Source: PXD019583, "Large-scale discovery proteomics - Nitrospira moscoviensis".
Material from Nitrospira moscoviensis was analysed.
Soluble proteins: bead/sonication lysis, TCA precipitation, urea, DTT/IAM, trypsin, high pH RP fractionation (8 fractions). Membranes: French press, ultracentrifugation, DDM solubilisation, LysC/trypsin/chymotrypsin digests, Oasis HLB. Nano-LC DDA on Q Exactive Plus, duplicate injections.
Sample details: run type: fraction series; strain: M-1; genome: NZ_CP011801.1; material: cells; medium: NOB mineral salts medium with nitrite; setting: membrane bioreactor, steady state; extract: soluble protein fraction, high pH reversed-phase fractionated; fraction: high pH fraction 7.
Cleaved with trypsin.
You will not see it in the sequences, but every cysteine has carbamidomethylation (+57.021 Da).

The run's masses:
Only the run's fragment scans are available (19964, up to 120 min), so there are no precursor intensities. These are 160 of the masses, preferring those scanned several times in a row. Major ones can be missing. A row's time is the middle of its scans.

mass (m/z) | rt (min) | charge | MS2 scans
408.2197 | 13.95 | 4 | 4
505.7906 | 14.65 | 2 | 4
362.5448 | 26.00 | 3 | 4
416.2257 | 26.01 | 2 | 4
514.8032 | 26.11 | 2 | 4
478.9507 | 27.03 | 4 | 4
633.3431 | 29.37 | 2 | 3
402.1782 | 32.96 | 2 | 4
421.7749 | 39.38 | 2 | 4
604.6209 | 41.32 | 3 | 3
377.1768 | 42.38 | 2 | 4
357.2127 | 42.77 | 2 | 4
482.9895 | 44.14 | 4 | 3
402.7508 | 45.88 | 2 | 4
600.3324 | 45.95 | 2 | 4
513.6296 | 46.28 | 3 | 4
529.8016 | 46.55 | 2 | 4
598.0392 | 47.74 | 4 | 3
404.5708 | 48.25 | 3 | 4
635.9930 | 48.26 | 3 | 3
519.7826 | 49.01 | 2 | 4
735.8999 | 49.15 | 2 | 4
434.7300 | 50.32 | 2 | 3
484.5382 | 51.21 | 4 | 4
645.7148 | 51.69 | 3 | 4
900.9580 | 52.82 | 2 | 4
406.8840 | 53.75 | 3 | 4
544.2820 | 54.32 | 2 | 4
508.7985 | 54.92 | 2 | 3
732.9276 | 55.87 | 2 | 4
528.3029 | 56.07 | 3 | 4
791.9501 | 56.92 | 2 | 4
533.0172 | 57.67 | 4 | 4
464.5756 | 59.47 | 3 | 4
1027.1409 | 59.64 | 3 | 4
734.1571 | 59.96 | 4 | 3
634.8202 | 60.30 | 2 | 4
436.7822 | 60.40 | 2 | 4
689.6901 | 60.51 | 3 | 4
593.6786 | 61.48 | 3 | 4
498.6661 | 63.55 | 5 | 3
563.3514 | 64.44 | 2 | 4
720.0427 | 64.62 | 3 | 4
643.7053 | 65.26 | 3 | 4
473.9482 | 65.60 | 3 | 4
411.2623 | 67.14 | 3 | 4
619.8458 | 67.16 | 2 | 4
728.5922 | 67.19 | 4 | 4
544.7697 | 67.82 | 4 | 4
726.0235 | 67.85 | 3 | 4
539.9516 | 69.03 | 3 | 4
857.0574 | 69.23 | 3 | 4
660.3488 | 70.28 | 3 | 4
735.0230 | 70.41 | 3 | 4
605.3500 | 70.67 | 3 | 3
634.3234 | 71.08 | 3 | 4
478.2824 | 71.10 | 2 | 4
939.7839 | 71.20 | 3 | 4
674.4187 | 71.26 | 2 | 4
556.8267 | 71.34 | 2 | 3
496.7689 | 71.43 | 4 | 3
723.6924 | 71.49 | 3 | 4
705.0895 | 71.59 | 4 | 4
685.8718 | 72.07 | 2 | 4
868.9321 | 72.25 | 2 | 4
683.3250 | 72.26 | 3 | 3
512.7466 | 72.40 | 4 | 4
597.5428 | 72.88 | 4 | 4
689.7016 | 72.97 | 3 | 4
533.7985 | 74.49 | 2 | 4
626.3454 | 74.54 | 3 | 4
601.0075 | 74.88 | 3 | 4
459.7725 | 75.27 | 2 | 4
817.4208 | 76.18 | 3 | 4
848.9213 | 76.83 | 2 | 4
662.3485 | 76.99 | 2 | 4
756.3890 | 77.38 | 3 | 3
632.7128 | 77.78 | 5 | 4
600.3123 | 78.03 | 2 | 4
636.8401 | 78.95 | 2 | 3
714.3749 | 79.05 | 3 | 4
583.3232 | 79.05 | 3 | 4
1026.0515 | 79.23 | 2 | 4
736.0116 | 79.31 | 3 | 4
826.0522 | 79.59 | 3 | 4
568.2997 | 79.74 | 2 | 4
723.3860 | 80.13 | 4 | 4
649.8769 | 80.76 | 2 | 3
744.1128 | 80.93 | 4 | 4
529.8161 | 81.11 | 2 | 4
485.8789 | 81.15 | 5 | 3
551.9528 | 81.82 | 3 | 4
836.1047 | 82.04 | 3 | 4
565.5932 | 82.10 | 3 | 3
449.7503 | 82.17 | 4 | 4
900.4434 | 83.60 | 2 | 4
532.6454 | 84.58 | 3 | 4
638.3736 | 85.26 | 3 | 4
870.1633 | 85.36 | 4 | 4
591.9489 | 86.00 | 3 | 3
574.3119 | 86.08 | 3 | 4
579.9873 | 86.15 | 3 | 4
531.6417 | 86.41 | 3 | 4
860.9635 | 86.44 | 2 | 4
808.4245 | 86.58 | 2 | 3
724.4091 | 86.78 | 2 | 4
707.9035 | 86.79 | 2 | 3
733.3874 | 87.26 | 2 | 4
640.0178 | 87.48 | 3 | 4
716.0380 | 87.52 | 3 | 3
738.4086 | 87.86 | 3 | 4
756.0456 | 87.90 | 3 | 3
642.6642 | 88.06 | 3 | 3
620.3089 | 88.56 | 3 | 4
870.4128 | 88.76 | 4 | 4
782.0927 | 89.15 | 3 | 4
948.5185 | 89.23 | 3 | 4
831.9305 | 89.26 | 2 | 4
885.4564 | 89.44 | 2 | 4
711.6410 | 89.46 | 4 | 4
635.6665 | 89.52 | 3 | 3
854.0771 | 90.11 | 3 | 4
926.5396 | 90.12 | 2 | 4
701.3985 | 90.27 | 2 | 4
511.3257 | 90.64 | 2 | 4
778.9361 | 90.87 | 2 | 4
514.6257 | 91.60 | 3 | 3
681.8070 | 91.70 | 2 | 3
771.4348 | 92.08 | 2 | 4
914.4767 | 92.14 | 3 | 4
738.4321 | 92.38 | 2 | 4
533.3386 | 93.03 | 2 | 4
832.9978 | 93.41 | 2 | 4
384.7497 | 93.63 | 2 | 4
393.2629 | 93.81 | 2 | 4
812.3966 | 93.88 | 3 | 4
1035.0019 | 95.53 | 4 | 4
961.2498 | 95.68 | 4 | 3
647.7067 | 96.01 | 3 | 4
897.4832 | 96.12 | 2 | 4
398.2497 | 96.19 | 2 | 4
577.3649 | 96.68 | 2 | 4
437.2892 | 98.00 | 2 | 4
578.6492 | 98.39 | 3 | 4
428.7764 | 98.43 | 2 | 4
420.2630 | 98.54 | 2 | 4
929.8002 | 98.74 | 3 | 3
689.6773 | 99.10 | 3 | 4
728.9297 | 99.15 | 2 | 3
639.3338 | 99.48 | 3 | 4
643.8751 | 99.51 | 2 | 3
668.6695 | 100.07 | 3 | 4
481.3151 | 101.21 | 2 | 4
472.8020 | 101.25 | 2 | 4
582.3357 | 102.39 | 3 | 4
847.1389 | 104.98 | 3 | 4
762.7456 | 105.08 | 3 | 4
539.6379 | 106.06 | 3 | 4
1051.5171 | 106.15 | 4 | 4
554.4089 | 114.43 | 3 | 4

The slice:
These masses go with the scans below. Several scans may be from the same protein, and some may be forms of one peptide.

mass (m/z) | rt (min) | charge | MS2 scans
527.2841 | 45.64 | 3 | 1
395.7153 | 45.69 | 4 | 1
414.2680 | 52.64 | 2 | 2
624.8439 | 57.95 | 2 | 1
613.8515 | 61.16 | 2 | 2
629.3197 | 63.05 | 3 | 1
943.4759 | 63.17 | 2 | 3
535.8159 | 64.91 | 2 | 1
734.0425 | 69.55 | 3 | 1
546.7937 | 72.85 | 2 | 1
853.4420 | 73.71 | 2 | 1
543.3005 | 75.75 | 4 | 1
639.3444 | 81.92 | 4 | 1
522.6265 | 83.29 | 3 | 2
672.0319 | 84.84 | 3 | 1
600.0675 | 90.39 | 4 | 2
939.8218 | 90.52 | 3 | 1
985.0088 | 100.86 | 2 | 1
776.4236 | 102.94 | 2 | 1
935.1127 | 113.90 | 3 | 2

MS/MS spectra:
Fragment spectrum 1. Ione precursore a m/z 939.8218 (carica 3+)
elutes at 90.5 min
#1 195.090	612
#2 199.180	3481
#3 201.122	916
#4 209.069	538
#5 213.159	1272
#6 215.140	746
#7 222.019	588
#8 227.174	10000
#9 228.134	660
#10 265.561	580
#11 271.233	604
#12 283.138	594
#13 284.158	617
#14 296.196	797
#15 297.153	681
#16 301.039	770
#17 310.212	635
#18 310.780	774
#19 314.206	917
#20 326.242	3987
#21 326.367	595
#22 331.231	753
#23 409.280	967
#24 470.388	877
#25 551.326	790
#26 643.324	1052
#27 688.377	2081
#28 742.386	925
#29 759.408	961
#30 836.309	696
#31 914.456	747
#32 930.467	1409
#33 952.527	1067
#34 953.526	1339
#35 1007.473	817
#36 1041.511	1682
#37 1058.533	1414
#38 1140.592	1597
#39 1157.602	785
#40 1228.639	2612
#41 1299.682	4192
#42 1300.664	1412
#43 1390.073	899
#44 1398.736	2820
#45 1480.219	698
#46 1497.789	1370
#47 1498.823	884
Best hit: ILVLTSYAEDNTVVAAVQNGAHGYALK
Match confidence: 0.90
Identified fragments:
199.180 a2
201.122 int(TV)
213.159 int(LV)
215.140 int(LT)
227.174 b2
228.134 int(VQ)
314.206 y3-NH3
326.242 b3
331.231 y3
551.326 y5
688.377 y6
742.386 y7-NH3
759.408 y7
914.456 y18^2
930.467 y9
1041.511 y10-NH3
1058.533 y10
1140.592 y11-NH3
1157.602 y11
1228.639 y12
1299.682 y13
1398.736 y14
1497.789 y15

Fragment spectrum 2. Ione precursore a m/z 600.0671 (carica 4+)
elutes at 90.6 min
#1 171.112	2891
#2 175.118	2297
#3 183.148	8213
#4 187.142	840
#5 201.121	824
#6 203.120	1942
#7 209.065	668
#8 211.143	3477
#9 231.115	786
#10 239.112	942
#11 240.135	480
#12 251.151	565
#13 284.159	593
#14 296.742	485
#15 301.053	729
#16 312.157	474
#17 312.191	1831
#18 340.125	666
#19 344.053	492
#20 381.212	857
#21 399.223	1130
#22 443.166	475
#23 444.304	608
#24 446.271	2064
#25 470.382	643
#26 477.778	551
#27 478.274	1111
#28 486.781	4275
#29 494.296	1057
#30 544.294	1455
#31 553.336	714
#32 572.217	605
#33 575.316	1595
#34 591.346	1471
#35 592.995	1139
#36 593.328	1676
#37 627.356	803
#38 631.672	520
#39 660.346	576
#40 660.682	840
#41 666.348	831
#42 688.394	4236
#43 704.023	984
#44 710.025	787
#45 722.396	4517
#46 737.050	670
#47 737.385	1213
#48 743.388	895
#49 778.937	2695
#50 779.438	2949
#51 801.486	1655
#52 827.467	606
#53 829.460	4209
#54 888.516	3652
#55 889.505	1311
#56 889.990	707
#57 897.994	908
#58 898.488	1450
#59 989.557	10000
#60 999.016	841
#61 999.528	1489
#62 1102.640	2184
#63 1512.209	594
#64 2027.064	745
Best hit: GIVMSDHTLGSIVDQSIAELRR
Match confidence: 0.99
Identified fragments:
171.112 b2
175.118 y1
340.125 int(SDH)
444.304 y3
477.778 y8-H2O^2
486.781 y8^2
544.294 y9^2
627.356 y5-NH3
666.348 y18^3
710.025 y19^3
722.396 y13^2
778.937 y14^2
779.438 y14^2 M+1
827.467 y7-NH3
829.460 y15^2
897.994 y16^2
999.016 y18^2

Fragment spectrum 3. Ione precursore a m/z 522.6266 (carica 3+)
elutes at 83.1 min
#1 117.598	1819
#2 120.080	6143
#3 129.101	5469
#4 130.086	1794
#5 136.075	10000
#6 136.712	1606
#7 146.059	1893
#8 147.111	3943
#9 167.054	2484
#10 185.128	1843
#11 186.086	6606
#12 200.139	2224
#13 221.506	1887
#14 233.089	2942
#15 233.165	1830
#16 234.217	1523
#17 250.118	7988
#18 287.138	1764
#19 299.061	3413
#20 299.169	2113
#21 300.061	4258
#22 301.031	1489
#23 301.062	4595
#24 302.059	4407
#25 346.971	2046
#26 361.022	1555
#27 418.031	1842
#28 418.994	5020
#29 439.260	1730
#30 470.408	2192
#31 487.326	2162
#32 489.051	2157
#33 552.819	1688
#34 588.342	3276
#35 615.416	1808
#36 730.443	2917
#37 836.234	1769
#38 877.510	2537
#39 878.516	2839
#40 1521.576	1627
Best hit: NYLANIFDKLQVK
Match confidence: 0.99
Identified fragments:
120.080 F immonium
129.101 y1-H2O
130.086 y1-NH3
136.075 Y immonium
147.111 y1
250.118 a2
299.169 int(LAN)
439.260 y7^2
487.326 y4
552.819 y9^2
588.342 y10^2
615.416 y5
730.443 y6
877.510 y7
878.516 y7 M+1

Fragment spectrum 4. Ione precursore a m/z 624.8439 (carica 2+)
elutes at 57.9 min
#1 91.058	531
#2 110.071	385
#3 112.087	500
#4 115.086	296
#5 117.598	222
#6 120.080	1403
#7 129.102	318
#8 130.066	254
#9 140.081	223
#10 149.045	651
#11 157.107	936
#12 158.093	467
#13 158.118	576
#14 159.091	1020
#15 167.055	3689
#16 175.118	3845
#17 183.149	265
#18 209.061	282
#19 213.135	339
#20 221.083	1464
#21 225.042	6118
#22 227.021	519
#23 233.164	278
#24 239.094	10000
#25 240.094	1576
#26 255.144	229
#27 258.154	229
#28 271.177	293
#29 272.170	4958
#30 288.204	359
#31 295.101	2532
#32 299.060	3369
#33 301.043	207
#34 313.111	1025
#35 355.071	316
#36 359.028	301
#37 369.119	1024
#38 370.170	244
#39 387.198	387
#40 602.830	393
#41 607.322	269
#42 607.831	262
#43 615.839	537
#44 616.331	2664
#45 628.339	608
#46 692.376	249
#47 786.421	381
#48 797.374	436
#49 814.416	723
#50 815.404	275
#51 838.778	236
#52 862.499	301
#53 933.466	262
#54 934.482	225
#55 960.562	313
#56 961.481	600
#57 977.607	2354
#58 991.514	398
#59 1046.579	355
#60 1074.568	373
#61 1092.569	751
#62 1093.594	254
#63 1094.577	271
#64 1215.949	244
Best hit: RTEAVAWFLR
Match confidence: 0.99
Identified fragments:
112.087 R-NH3 immonium
120.080 F immonium
157.107 y1-H2O
158.093 y1-NH3
159.091 W immonium
175.118 y1
258.154 b2
271.177 y2-NH3
288.204 y2
370.170 b3-NH3
387.198 b3
615.839 precursor-H2O^2
616.331 precursor-NH3^2
628.339 b6
692.376 y5
786.421 a7
814.416 b7
862.499 y7
961.481 b8
1046.579 a9
1074.568 b9
1092.569 y9

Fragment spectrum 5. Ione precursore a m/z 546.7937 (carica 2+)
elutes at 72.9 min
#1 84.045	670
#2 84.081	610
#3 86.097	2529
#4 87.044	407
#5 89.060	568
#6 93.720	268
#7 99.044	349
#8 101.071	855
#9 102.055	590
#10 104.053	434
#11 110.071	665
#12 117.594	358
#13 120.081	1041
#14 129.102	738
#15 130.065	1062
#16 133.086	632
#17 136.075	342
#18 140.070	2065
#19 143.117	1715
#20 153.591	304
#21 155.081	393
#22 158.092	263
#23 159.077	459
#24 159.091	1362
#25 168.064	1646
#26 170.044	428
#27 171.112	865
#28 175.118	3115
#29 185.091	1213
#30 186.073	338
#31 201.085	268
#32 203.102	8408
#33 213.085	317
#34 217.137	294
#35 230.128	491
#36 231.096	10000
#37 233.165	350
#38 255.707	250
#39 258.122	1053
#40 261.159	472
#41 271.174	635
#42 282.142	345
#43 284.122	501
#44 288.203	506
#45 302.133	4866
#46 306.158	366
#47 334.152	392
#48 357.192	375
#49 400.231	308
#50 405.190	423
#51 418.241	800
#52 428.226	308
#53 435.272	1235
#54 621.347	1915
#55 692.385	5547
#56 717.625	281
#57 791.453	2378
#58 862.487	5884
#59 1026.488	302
Against scan 4, the neutral mass is about 156.10 Da lighter. Recurring here: that scan's y1, y2, y5 and y7. Shifted by that mass: that scan's b3 to 231.096 (b2 here).
Best hit: TEAVAWFLR
Match confidence: 0.99
Identified fragments:
84.045 E-H2O immonium
86.097 L/I immonium
102.055 E immonium
120.081 F immonium
143.117 int(AV-CO)
158.092 y1-NH3
159.091 W immonium
171.112 int(AV)
175.118 y1
201.085 int(EA)
203.102 a2
213.085 b2-H2O
230.128 int(AW-CO)
231.096 b2
233.165 int(FL-CO)
258.122 int(AW)
261.159 int(FL)
271.174 y2-NH3
284.122 b3-H2O
288.203 y2
302.133 b3
306.158 int(WF-CO)
334.152 int(WF)
357.192 int(VAW)
405.190 int(AWF)
418.241 y3-NH3
428.226 int(AVAW)
435.272 y3
621.347 y4
692.385 y5
791.453 y6
862.487 y7

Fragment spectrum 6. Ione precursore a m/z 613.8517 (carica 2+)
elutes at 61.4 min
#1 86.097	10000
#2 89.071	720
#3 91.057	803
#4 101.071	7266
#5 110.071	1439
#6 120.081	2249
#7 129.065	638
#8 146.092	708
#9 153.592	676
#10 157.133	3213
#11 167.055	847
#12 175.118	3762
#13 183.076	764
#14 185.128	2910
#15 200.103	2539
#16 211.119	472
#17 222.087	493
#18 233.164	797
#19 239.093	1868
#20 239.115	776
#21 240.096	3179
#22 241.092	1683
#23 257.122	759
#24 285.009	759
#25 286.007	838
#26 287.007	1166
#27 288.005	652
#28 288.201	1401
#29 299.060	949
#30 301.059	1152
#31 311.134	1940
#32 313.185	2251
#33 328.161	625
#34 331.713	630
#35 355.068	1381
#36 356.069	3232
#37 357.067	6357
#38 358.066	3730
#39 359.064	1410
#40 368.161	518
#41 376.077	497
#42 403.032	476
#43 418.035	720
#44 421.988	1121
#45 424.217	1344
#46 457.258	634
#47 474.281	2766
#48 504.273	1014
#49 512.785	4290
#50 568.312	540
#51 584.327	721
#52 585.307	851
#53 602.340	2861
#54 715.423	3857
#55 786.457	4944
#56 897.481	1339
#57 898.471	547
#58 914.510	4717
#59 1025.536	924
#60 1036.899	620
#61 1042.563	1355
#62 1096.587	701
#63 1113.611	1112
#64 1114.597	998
Best hit: IAQQALQWIR
Match confidence: 0.99
Identified fragments:
86.097 L/I immonium
101.071 Q immonium
157.133 a2
175.118 y1
185.128 b2
200.103 int(AQ)
257.122 int(QQ)
288.201 y2
313.185 b3
328.161 int(AQQ)
424.217 b4-NH3
457.258 y3-NH3
474.281 y3
584.327 y4-H2O
585.307 y4-NH3
602.340 y4
715.423 y5
786.457 y6
914.510 y7
1096.587 y9-NH3
1113.611 y9

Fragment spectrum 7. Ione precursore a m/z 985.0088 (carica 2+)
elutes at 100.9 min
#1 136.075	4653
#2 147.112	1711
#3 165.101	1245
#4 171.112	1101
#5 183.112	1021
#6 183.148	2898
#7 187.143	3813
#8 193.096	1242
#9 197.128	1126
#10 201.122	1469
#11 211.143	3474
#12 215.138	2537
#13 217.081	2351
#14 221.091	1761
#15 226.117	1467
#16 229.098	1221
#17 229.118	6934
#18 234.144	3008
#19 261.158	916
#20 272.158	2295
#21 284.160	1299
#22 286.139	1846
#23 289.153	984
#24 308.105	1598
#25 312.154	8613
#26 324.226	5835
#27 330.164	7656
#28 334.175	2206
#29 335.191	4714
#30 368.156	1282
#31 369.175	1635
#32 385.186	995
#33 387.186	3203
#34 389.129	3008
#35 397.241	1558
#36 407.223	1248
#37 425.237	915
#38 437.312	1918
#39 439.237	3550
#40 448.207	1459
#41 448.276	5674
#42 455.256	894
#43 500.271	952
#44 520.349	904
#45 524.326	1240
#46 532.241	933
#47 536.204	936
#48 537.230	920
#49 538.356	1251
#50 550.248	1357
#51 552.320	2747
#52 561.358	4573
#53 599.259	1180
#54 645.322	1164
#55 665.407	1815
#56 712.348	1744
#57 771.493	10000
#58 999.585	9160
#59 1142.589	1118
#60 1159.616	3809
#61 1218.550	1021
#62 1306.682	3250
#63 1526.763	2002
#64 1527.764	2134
Best hit: LDTLGYFCPMPIILTSK
Match confidence: 0.99
Identified fragments:
136.075 Y immonium
147.112 y1
171.112 int(LG)
183.148 int(PI-CO)
187.143 int(TL-CO)
193.096 int(GY-CO)
197.128 int(TL-H2O)
201.122 a2
211.143 int(PI)
215.138 int(TL)
217.081 int(DT)
221.091 int(GY)
229.098 int(PM)
229.118 b2
234.144 y2
272.158 int(TLG)
308.105 int(FC)
312.154 b3-H2O
324.226 int(PII)
330.164 b3
334.175 int(LGY)
335.191 y3
368.156 int(GYF)
387.186 int(DTLG)
389.129 int(CPM)
425.237 b4-H2O
437.312 int(PIIL)
439.237 int(PMPI)
448.276 y4
500.271 b5
538.356 int(PIILT)
552.320 int(PMPII)
561.358 y5
645.322 b6-H2O
771.493 y7
999.585 y9
1142.589 y10-NH3
1159.616 y10
1306.682 y11
1526.763 y13
1527.764 y13 M+1

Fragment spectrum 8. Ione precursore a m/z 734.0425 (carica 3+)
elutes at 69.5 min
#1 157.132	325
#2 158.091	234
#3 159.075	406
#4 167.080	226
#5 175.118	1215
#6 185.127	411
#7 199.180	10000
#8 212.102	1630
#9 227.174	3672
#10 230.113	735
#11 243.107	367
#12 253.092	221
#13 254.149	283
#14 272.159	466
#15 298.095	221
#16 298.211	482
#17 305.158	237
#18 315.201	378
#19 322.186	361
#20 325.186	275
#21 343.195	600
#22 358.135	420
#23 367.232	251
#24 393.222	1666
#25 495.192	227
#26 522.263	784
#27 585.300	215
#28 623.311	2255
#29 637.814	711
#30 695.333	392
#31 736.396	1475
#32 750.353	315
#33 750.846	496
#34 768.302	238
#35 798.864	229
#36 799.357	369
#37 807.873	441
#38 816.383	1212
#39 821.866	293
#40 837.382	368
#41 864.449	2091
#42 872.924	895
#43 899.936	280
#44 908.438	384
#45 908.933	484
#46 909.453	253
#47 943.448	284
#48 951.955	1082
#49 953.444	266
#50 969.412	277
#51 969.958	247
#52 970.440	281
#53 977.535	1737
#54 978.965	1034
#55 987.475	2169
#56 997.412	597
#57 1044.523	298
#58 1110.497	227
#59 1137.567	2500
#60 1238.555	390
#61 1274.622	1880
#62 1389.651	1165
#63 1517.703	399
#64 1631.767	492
Best hit: IIASALNQDHCIQITEAFR
Match confidence: 0.99
Identified fragments:
157.132 int(IA-CO)
158.091 y1-NH3
159.075 int(AS)
175.118 y1
185.127 int(IA)
199.180 a2
212.102 int(ASA-H2O)
227.174 b2
230.113 int(ASA)
243.107 int(NQ)
253.092 int(DH)
254.149 int(IAS-H2O)
272.159 int(IAS)
298.095 int(HC)
298.211 b3
305.158 y2-NH3
322.186 y2
325.186 int(QIT-H2O)
343.195 int(QIT)
358.135 int(NQD)
367.232 b4-H2O
393.222 y3
495.192 int(NQDH)
522.263 y4
623.311 y5
637.814 y10^2
695.333 y11^2
736.396 y6
750.353 y12-H2O^2
750.846 y12-NH3^2
807.873 y13-NH3^2
816.383 y13^2
864.449 y7
872.924 y14^2
899.936 y15-NH3^2
908.438 y15^2
908.933 y15^2 M+1
909.453 b9-NH3
943.448 y16-NH3^2
951.955 y16^2
977.535 y8
978.965 y17-NH3^2
987.475 y17^2
1137.567 y9
1274.622 y10
1389.651 y11
1517.703 y12
1631.767 y13

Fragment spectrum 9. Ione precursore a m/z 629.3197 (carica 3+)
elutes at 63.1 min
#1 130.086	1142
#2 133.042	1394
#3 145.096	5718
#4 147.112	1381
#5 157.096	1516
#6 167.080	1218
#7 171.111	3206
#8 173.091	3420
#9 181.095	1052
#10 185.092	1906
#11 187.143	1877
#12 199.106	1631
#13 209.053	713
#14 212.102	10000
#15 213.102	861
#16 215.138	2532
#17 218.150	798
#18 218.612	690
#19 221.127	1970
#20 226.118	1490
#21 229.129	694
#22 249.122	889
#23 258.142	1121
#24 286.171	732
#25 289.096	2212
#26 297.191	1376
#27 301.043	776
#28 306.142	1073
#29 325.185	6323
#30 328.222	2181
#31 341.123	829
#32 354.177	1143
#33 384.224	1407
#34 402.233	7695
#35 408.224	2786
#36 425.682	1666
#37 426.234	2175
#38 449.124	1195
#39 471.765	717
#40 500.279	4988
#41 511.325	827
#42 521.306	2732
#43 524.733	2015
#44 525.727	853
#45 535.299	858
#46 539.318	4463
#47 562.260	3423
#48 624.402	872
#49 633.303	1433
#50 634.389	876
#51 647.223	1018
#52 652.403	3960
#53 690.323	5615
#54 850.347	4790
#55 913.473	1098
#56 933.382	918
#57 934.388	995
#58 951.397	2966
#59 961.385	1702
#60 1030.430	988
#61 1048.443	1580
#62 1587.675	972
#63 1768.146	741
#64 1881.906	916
Best hit: PNITLLVSPTCGACPSAK
Match confidence: 0.99
Identified fragments:
130.086 y1-NH3
133.042 C(cam) immonium
147.112 y1
157.096 int(SP-CO)
167.080 int(SP-H2O)
171.111 int(PT-CO)
181.095 int(PT-H2O)
185.092 int(SP)
187.143 int(IT-CO)
199.106 int(PT)
212.102 b2
215.138 int(IT)
218.150 y2
289.096 int(CGA)
297.191 a3
325.185 b3
328.222 int(ITL)
384.224 y4-H2O
402.233 y4
408.224 b4-H2O
425.682 y8^2
426.234 b4
449.124 int(CGAC)
511.325 a5
521.306 b5-H2O
524.733 y10^2
539.318 b5
562.260 y5
624.402 a6
633.303 y6
634.389 b6-H2O
647.223 int(PTCGAC)
652.403 b6
690.323 y7
850.347 y8
933.382 y9-H2O
934.388 y9-NH3
951.397 y9
1030.430 y10-H2O
1048.443 y10

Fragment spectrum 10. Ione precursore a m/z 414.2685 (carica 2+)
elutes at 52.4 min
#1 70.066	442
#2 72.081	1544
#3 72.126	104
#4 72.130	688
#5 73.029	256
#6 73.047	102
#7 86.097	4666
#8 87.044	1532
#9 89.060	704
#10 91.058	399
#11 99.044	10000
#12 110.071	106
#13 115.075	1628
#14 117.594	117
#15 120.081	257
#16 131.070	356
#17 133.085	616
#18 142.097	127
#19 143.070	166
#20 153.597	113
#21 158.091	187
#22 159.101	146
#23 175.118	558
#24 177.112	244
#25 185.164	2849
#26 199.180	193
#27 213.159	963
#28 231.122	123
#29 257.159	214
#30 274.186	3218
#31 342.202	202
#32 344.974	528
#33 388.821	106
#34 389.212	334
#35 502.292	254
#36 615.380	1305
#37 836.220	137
Best hit: LVLLDVR
Match confidence: 0.99
Identified fragments:
72.081 V immonium
86.097 L/I immonium
158.091 y1-NH3
175.118 y1
185.164 a2
213.159 b2
257.159 y2-NH3
274.186 y2
342.202 int(LLD)
389.212 y3
502.292 y4
615.380 y5

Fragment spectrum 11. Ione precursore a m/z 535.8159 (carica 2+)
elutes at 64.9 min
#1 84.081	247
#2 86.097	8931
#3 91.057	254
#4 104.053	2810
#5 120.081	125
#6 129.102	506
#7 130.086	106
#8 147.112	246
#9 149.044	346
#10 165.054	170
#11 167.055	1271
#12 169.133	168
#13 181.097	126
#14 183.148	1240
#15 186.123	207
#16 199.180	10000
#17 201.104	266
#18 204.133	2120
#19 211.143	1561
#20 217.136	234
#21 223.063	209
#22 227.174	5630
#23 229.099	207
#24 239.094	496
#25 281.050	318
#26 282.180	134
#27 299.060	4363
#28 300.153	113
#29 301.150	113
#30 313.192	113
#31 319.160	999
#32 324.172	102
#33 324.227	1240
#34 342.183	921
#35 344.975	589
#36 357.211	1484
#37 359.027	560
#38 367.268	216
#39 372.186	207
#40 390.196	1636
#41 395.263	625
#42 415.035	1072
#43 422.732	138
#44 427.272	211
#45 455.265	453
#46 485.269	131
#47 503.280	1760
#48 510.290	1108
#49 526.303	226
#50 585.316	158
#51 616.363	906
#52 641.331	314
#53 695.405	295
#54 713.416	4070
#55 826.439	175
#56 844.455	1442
Best hit: LIMPLLADGK
Match confidence: 0.99
Identified fragments:
84.081 K-NH3 immonium
86.097 L/I immonium
104.053 M immonium
129.102 y1-H2O
130.086 y1-NH3
147.112 y1
183.148 int(PL-CO)
186.123 y2-H2O
199.180 a2
201.104 int(MP-CO)
204.133 y2
211.143 int(PL)
227.174 b2
229.099 int(MP)
300.153 int(LAD)
301.150 y3-H2O
319.160 y3
324.227 int(PLL)
342.183 int(IMP)
357.211 y7^2
372.186 y4-H2O
390.196 y4
395.263 int(PLLA)
422.732 y8^2
427.272 a4
455.265 b4
485.269 y5-H2O
503.280 y5
510.290 int(PLLAD)
616.363 y6
695.405 y7-H2O
713.416 y7
826.439 y8-H2O
844.455 y8

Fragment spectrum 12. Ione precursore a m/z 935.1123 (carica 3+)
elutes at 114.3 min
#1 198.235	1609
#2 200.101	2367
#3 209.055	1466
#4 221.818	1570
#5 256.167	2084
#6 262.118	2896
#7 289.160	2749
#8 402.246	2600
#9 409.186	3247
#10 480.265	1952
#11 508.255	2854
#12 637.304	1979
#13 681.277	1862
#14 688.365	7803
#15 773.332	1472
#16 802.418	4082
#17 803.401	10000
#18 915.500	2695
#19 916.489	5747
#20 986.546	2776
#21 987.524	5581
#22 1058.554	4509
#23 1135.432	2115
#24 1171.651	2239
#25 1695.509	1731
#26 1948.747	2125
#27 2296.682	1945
Best hit: none found

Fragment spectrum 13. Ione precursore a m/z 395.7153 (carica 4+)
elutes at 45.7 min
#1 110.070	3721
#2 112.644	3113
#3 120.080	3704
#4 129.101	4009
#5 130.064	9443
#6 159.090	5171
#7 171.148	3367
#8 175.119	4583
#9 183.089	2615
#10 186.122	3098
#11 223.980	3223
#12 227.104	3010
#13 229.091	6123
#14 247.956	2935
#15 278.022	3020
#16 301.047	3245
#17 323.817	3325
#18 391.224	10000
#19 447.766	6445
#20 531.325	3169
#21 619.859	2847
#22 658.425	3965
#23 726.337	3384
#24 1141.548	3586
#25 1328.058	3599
Best hit: NNVAWTIAELHRR
Match confidence: 0.90
Identified fragments:
110.070 H immonium
159.090 W immonium
175.119 y1
229.091 b2
391.224 y6^2
447.766 y7^2

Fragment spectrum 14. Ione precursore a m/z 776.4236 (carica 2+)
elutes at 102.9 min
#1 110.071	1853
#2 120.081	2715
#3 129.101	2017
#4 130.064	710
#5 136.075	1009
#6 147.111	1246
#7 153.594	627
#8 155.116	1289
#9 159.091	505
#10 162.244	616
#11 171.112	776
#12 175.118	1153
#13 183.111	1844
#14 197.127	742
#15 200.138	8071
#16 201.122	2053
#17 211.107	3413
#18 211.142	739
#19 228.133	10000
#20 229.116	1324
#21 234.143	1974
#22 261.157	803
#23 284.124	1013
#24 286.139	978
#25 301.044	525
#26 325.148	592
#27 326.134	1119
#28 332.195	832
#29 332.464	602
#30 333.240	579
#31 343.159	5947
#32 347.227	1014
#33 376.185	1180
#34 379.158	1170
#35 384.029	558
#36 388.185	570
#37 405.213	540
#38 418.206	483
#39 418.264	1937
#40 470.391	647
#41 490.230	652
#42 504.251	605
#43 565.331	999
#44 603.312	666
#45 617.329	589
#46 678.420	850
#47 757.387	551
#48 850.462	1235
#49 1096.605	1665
Best hit: NLDIFVGDIFALSK
Match confidence: 0.99
Identified fragments:
120.081 F immonium
129.101 y1-H2O
147.111 y1
183.111 int(LS-H2O)
200.138 a2
201.122 int(LS)
211.107 b2-NH3
228.133 b2
229.116 int(LD)
234.143 y2
261.157 int(IF)
286.139 int(GDI)
325.148 b3-H2O
326.134 b3-NH3
332.195 int(IFA)
343.159 b3
347.227 y3
376.185 int(DIF)
418.264 y4
565.331 y5
603.312 b5
678.420 y6
850.462 y8
1096.605 y10

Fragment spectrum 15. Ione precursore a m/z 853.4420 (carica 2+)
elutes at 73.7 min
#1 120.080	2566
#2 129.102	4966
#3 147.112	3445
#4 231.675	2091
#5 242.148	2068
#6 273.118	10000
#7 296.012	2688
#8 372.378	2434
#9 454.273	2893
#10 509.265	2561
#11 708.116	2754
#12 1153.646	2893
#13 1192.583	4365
Best hit: TGNLKDMIANLTGTEK
Match confidence: 0.60
Identified fragments:
129.102 y1-H2O
147.112 y1
273.118 b3
1192.583 y11

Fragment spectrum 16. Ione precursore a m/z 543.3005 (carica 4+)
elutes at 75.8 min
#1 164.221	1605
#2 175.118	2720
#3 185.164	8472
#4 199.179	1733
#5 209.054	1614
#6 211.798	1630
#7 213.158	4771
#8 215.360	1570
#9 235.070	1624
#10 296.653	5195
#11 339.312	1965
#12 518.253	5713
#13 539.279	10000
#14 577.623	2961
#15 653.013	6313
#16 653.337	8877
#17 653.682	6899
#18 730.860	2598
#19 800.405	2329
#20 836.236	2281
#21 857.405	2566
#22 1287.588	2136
Best hit: LVLLDVRLPDASGIDTCRR picked at isotope +1
Match confidence: 0.90
Identified fragments:
175.118 y1
185.164 a2
213.158 b2
296.653 y4^2
518.253 y9^2
539.279 y14^3
577.623 y15^3
653.013 y17^3
857.405 y15-NH3^2

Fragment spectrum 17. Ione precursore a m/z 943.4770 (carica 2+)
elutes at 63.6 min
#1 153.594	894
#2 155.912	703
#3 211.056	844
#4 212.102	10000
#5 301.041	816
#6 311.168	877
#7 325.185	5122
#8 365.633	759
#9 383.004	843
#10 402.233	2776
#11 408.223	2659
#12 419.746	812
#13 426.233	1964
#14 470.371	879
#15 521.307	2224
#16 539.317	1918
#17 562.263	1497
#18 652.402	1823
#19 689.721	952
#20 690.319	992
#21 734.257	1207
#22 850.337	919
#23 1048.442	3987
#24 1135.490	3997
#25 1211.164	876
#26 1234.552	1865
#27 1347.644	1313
The same neutral mass as scan 9, in a different charge state. The peaks in common include scan 9's b3, b4, b5, b6, y4, y5, y7 and y10.
Best hit: PNITLLVSPTCGACPSAK
Match confidence: 0.99
Identified fragments:
212.102 b2
325.185 b3
402.233 y4
408.223 b4-H2O
426.233 b4
521.307 b5-H2O
539.317 b5
562.263 y5
652.402 b6
690.319 y7
1048.442 y10
1135.490 y11
1234.552 y12
1347.644 y13

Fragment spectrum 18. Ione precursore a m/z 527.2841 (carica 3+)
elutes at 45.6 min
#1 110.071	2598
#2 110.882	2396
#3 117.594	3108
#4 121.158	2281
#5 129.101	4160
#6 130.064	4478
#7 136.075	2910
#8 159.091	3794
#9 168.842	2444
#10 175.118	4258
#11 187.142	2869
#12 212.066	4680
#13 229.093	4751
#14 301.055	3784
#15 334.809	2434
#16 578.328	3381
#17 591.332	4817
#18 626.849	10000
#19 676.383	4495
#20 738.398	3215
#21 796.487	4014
Best hit: NNVAWTIAELHRR
Match confidence: 0.90
Identified fragments:
110.071 H immonium
159.091 W immonium
175.118 y1
212.066 b2-NH3
229.093 b2
591.332 y9^2
626.849 y10^2
676.383 y11^2

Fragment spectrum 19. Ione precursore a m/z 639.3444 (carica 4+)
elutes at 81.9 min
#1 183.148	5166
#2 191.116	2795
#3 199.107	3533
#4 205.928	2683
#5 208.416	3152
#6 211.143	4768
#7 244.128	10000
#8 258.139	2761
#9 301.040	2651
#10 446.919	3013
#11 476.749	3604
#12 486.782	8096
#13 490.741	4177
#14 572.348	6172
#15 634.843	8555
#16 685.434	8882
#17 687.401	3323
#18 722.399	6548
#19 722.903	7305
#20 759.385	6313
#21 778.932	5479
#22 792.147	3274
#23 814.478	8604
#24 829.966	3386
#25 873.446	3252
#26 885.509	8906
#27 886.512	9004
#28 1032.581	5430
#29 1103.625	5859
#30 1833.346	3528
Best hit: RGIVMSDHTLGSIVDQSIAELRR picked at isotope +1
Match confidence: 0.60
Identified fragments:
486.782 y8^2
490.741 b9-NH3^2
634.843 precursor-NH3^4
722.399 y13^2
722.903 y13^2 M+1
759.385 b7
778.932 y14^2

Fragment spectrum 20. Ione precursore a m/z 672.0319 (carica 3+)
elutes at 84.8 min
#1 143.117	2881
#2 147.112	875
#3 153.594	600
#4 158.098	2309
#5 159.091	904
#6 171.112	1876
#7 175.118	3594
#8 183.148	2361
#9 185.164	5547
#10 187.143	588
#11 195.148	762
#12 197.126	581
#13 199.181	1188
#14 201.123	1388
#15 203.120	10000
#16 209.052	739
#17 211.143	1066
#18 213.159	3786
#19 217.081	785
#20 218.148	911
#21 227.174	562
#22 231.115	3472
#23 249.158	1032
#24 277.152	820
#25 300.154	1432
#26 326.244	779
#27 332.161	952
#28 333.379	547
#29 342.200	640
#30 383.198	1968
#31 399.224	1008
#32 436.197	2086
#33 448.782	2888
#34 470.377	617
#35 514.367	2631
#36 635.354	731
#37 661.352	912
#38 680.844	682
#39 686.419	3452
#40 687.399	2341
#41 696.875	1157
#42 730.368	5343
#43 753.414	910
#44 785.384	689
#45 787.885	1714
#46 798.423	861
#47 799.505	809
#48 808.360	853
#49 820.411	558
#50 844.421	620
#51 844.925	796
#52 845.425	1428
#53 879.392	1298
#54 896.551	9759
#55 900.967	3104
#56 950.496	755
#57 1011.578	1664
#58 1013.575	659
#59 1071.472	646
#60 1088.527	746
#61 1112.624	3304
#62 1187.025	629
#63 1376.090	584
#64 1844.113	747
Best hit: LVLLDVRLPDASGIDTCR picked at isotope +1
Match confidence: 0.99
Identified fragments:
175.118 y1
185.164 a2
195.148 b2-H2O
213.159 b2
326.244 b3
342.200 int(LLD)
436.197 y3
730.368 y13^2
787.885 y14^2
808.360 y7
844.421 y15^2
844.925 y15^2 M+1
845.425 y15^2 M+2
879.392 y8
900.967 y16^2
950.496 y17^2

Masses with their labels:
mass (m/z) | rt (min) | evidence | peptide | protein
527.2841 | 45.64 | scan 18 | NNVAWTIAELHRR | Putative helicase (A0A0K2GGT4)
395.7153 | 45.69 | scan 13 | NNVAWTIAELHRR | Putative helicase (A0A0K2GGT4)
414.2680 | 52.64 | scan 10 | LVLLDVR | devR
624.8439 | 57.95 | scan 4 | RTEAVAWFLR | devR
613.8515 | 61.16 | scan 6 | IAQQALQWIR | devR
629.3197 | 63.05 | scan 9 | PNITLLVSPTCGACPSAK | Putative Thioredoxin (A0A0K2GDI8)
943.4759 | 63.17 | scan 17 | PNITLLVSPTCGACPSAK | Putative Thioredoxin (A0A0K2GDI8)
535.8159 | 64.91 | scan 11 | LIMPLLADGK | devR
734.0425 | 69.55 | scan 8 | IIASALNQDHCIQITEAFR | Putative helicase (A0A0K2GGT4)
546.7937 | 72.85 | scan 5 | TEAVAWFLR | devR
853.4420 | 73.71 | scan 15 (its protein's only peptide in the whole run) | TGNLKDMIANLTGTEK (uncertain) | Putative Universal stress protein UspA (Modular protein) (A0A0K2G7V8), if the peptide is right (rests on one peptide)
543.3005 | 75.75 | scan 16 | LVLLDVRLPDASGIDTCRR picked at isotope +1 | devR
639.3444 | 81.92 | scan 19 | RGIVMSDHTLGSIVDQSIAELRR picked at isotope +1 (uncertain) | Putative helicase (A0A0K2GGT4), if the peptide is right
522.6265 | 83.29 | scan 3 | NYLANIFDKLQVK | devR
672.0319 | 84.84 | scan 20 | LVLLDVRLPDASGIDTCR picked at isotope +1 | devR
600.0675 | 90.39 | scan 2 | GIVMSDHTLGSIVDQSIAELRR | Putative helicase (A0A0K2GGT4)
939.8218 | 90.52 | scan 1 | ILVLTSYAEDNTVVAAVQNGAHGYALK | devR
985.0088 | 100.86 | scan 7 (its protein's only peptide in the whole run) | LDTLGYFCPMPIILTSK | Putative Sulfurtransferase TusA (A0A0K2GIX5) (rests on one peptide)
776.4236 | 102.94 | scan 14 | NLDIFVGDIFALSK | tpm
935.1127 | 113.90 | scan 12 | unknown | -

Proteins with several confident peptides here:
- Scans 1, 3, 4, 5, 6, 10, 11, 16 and 20: 9 peptides of Transcriptional regulatory protein DevR (DosR) (devR, A0A0K2G7Q0). These scans cover residues 54-72, 82-108, 133-142, 163-172, 190-202 and 204-213 of its 224 residues.
- Scans 2, 8, 13 and 18: 3 peptides of Putative helicase (NITMOv2_3787, A0A0K2GGT4). These scans cover residues 254-275, 287-305 and 539-551 of its 593 residues. Scan 19 may belong here too.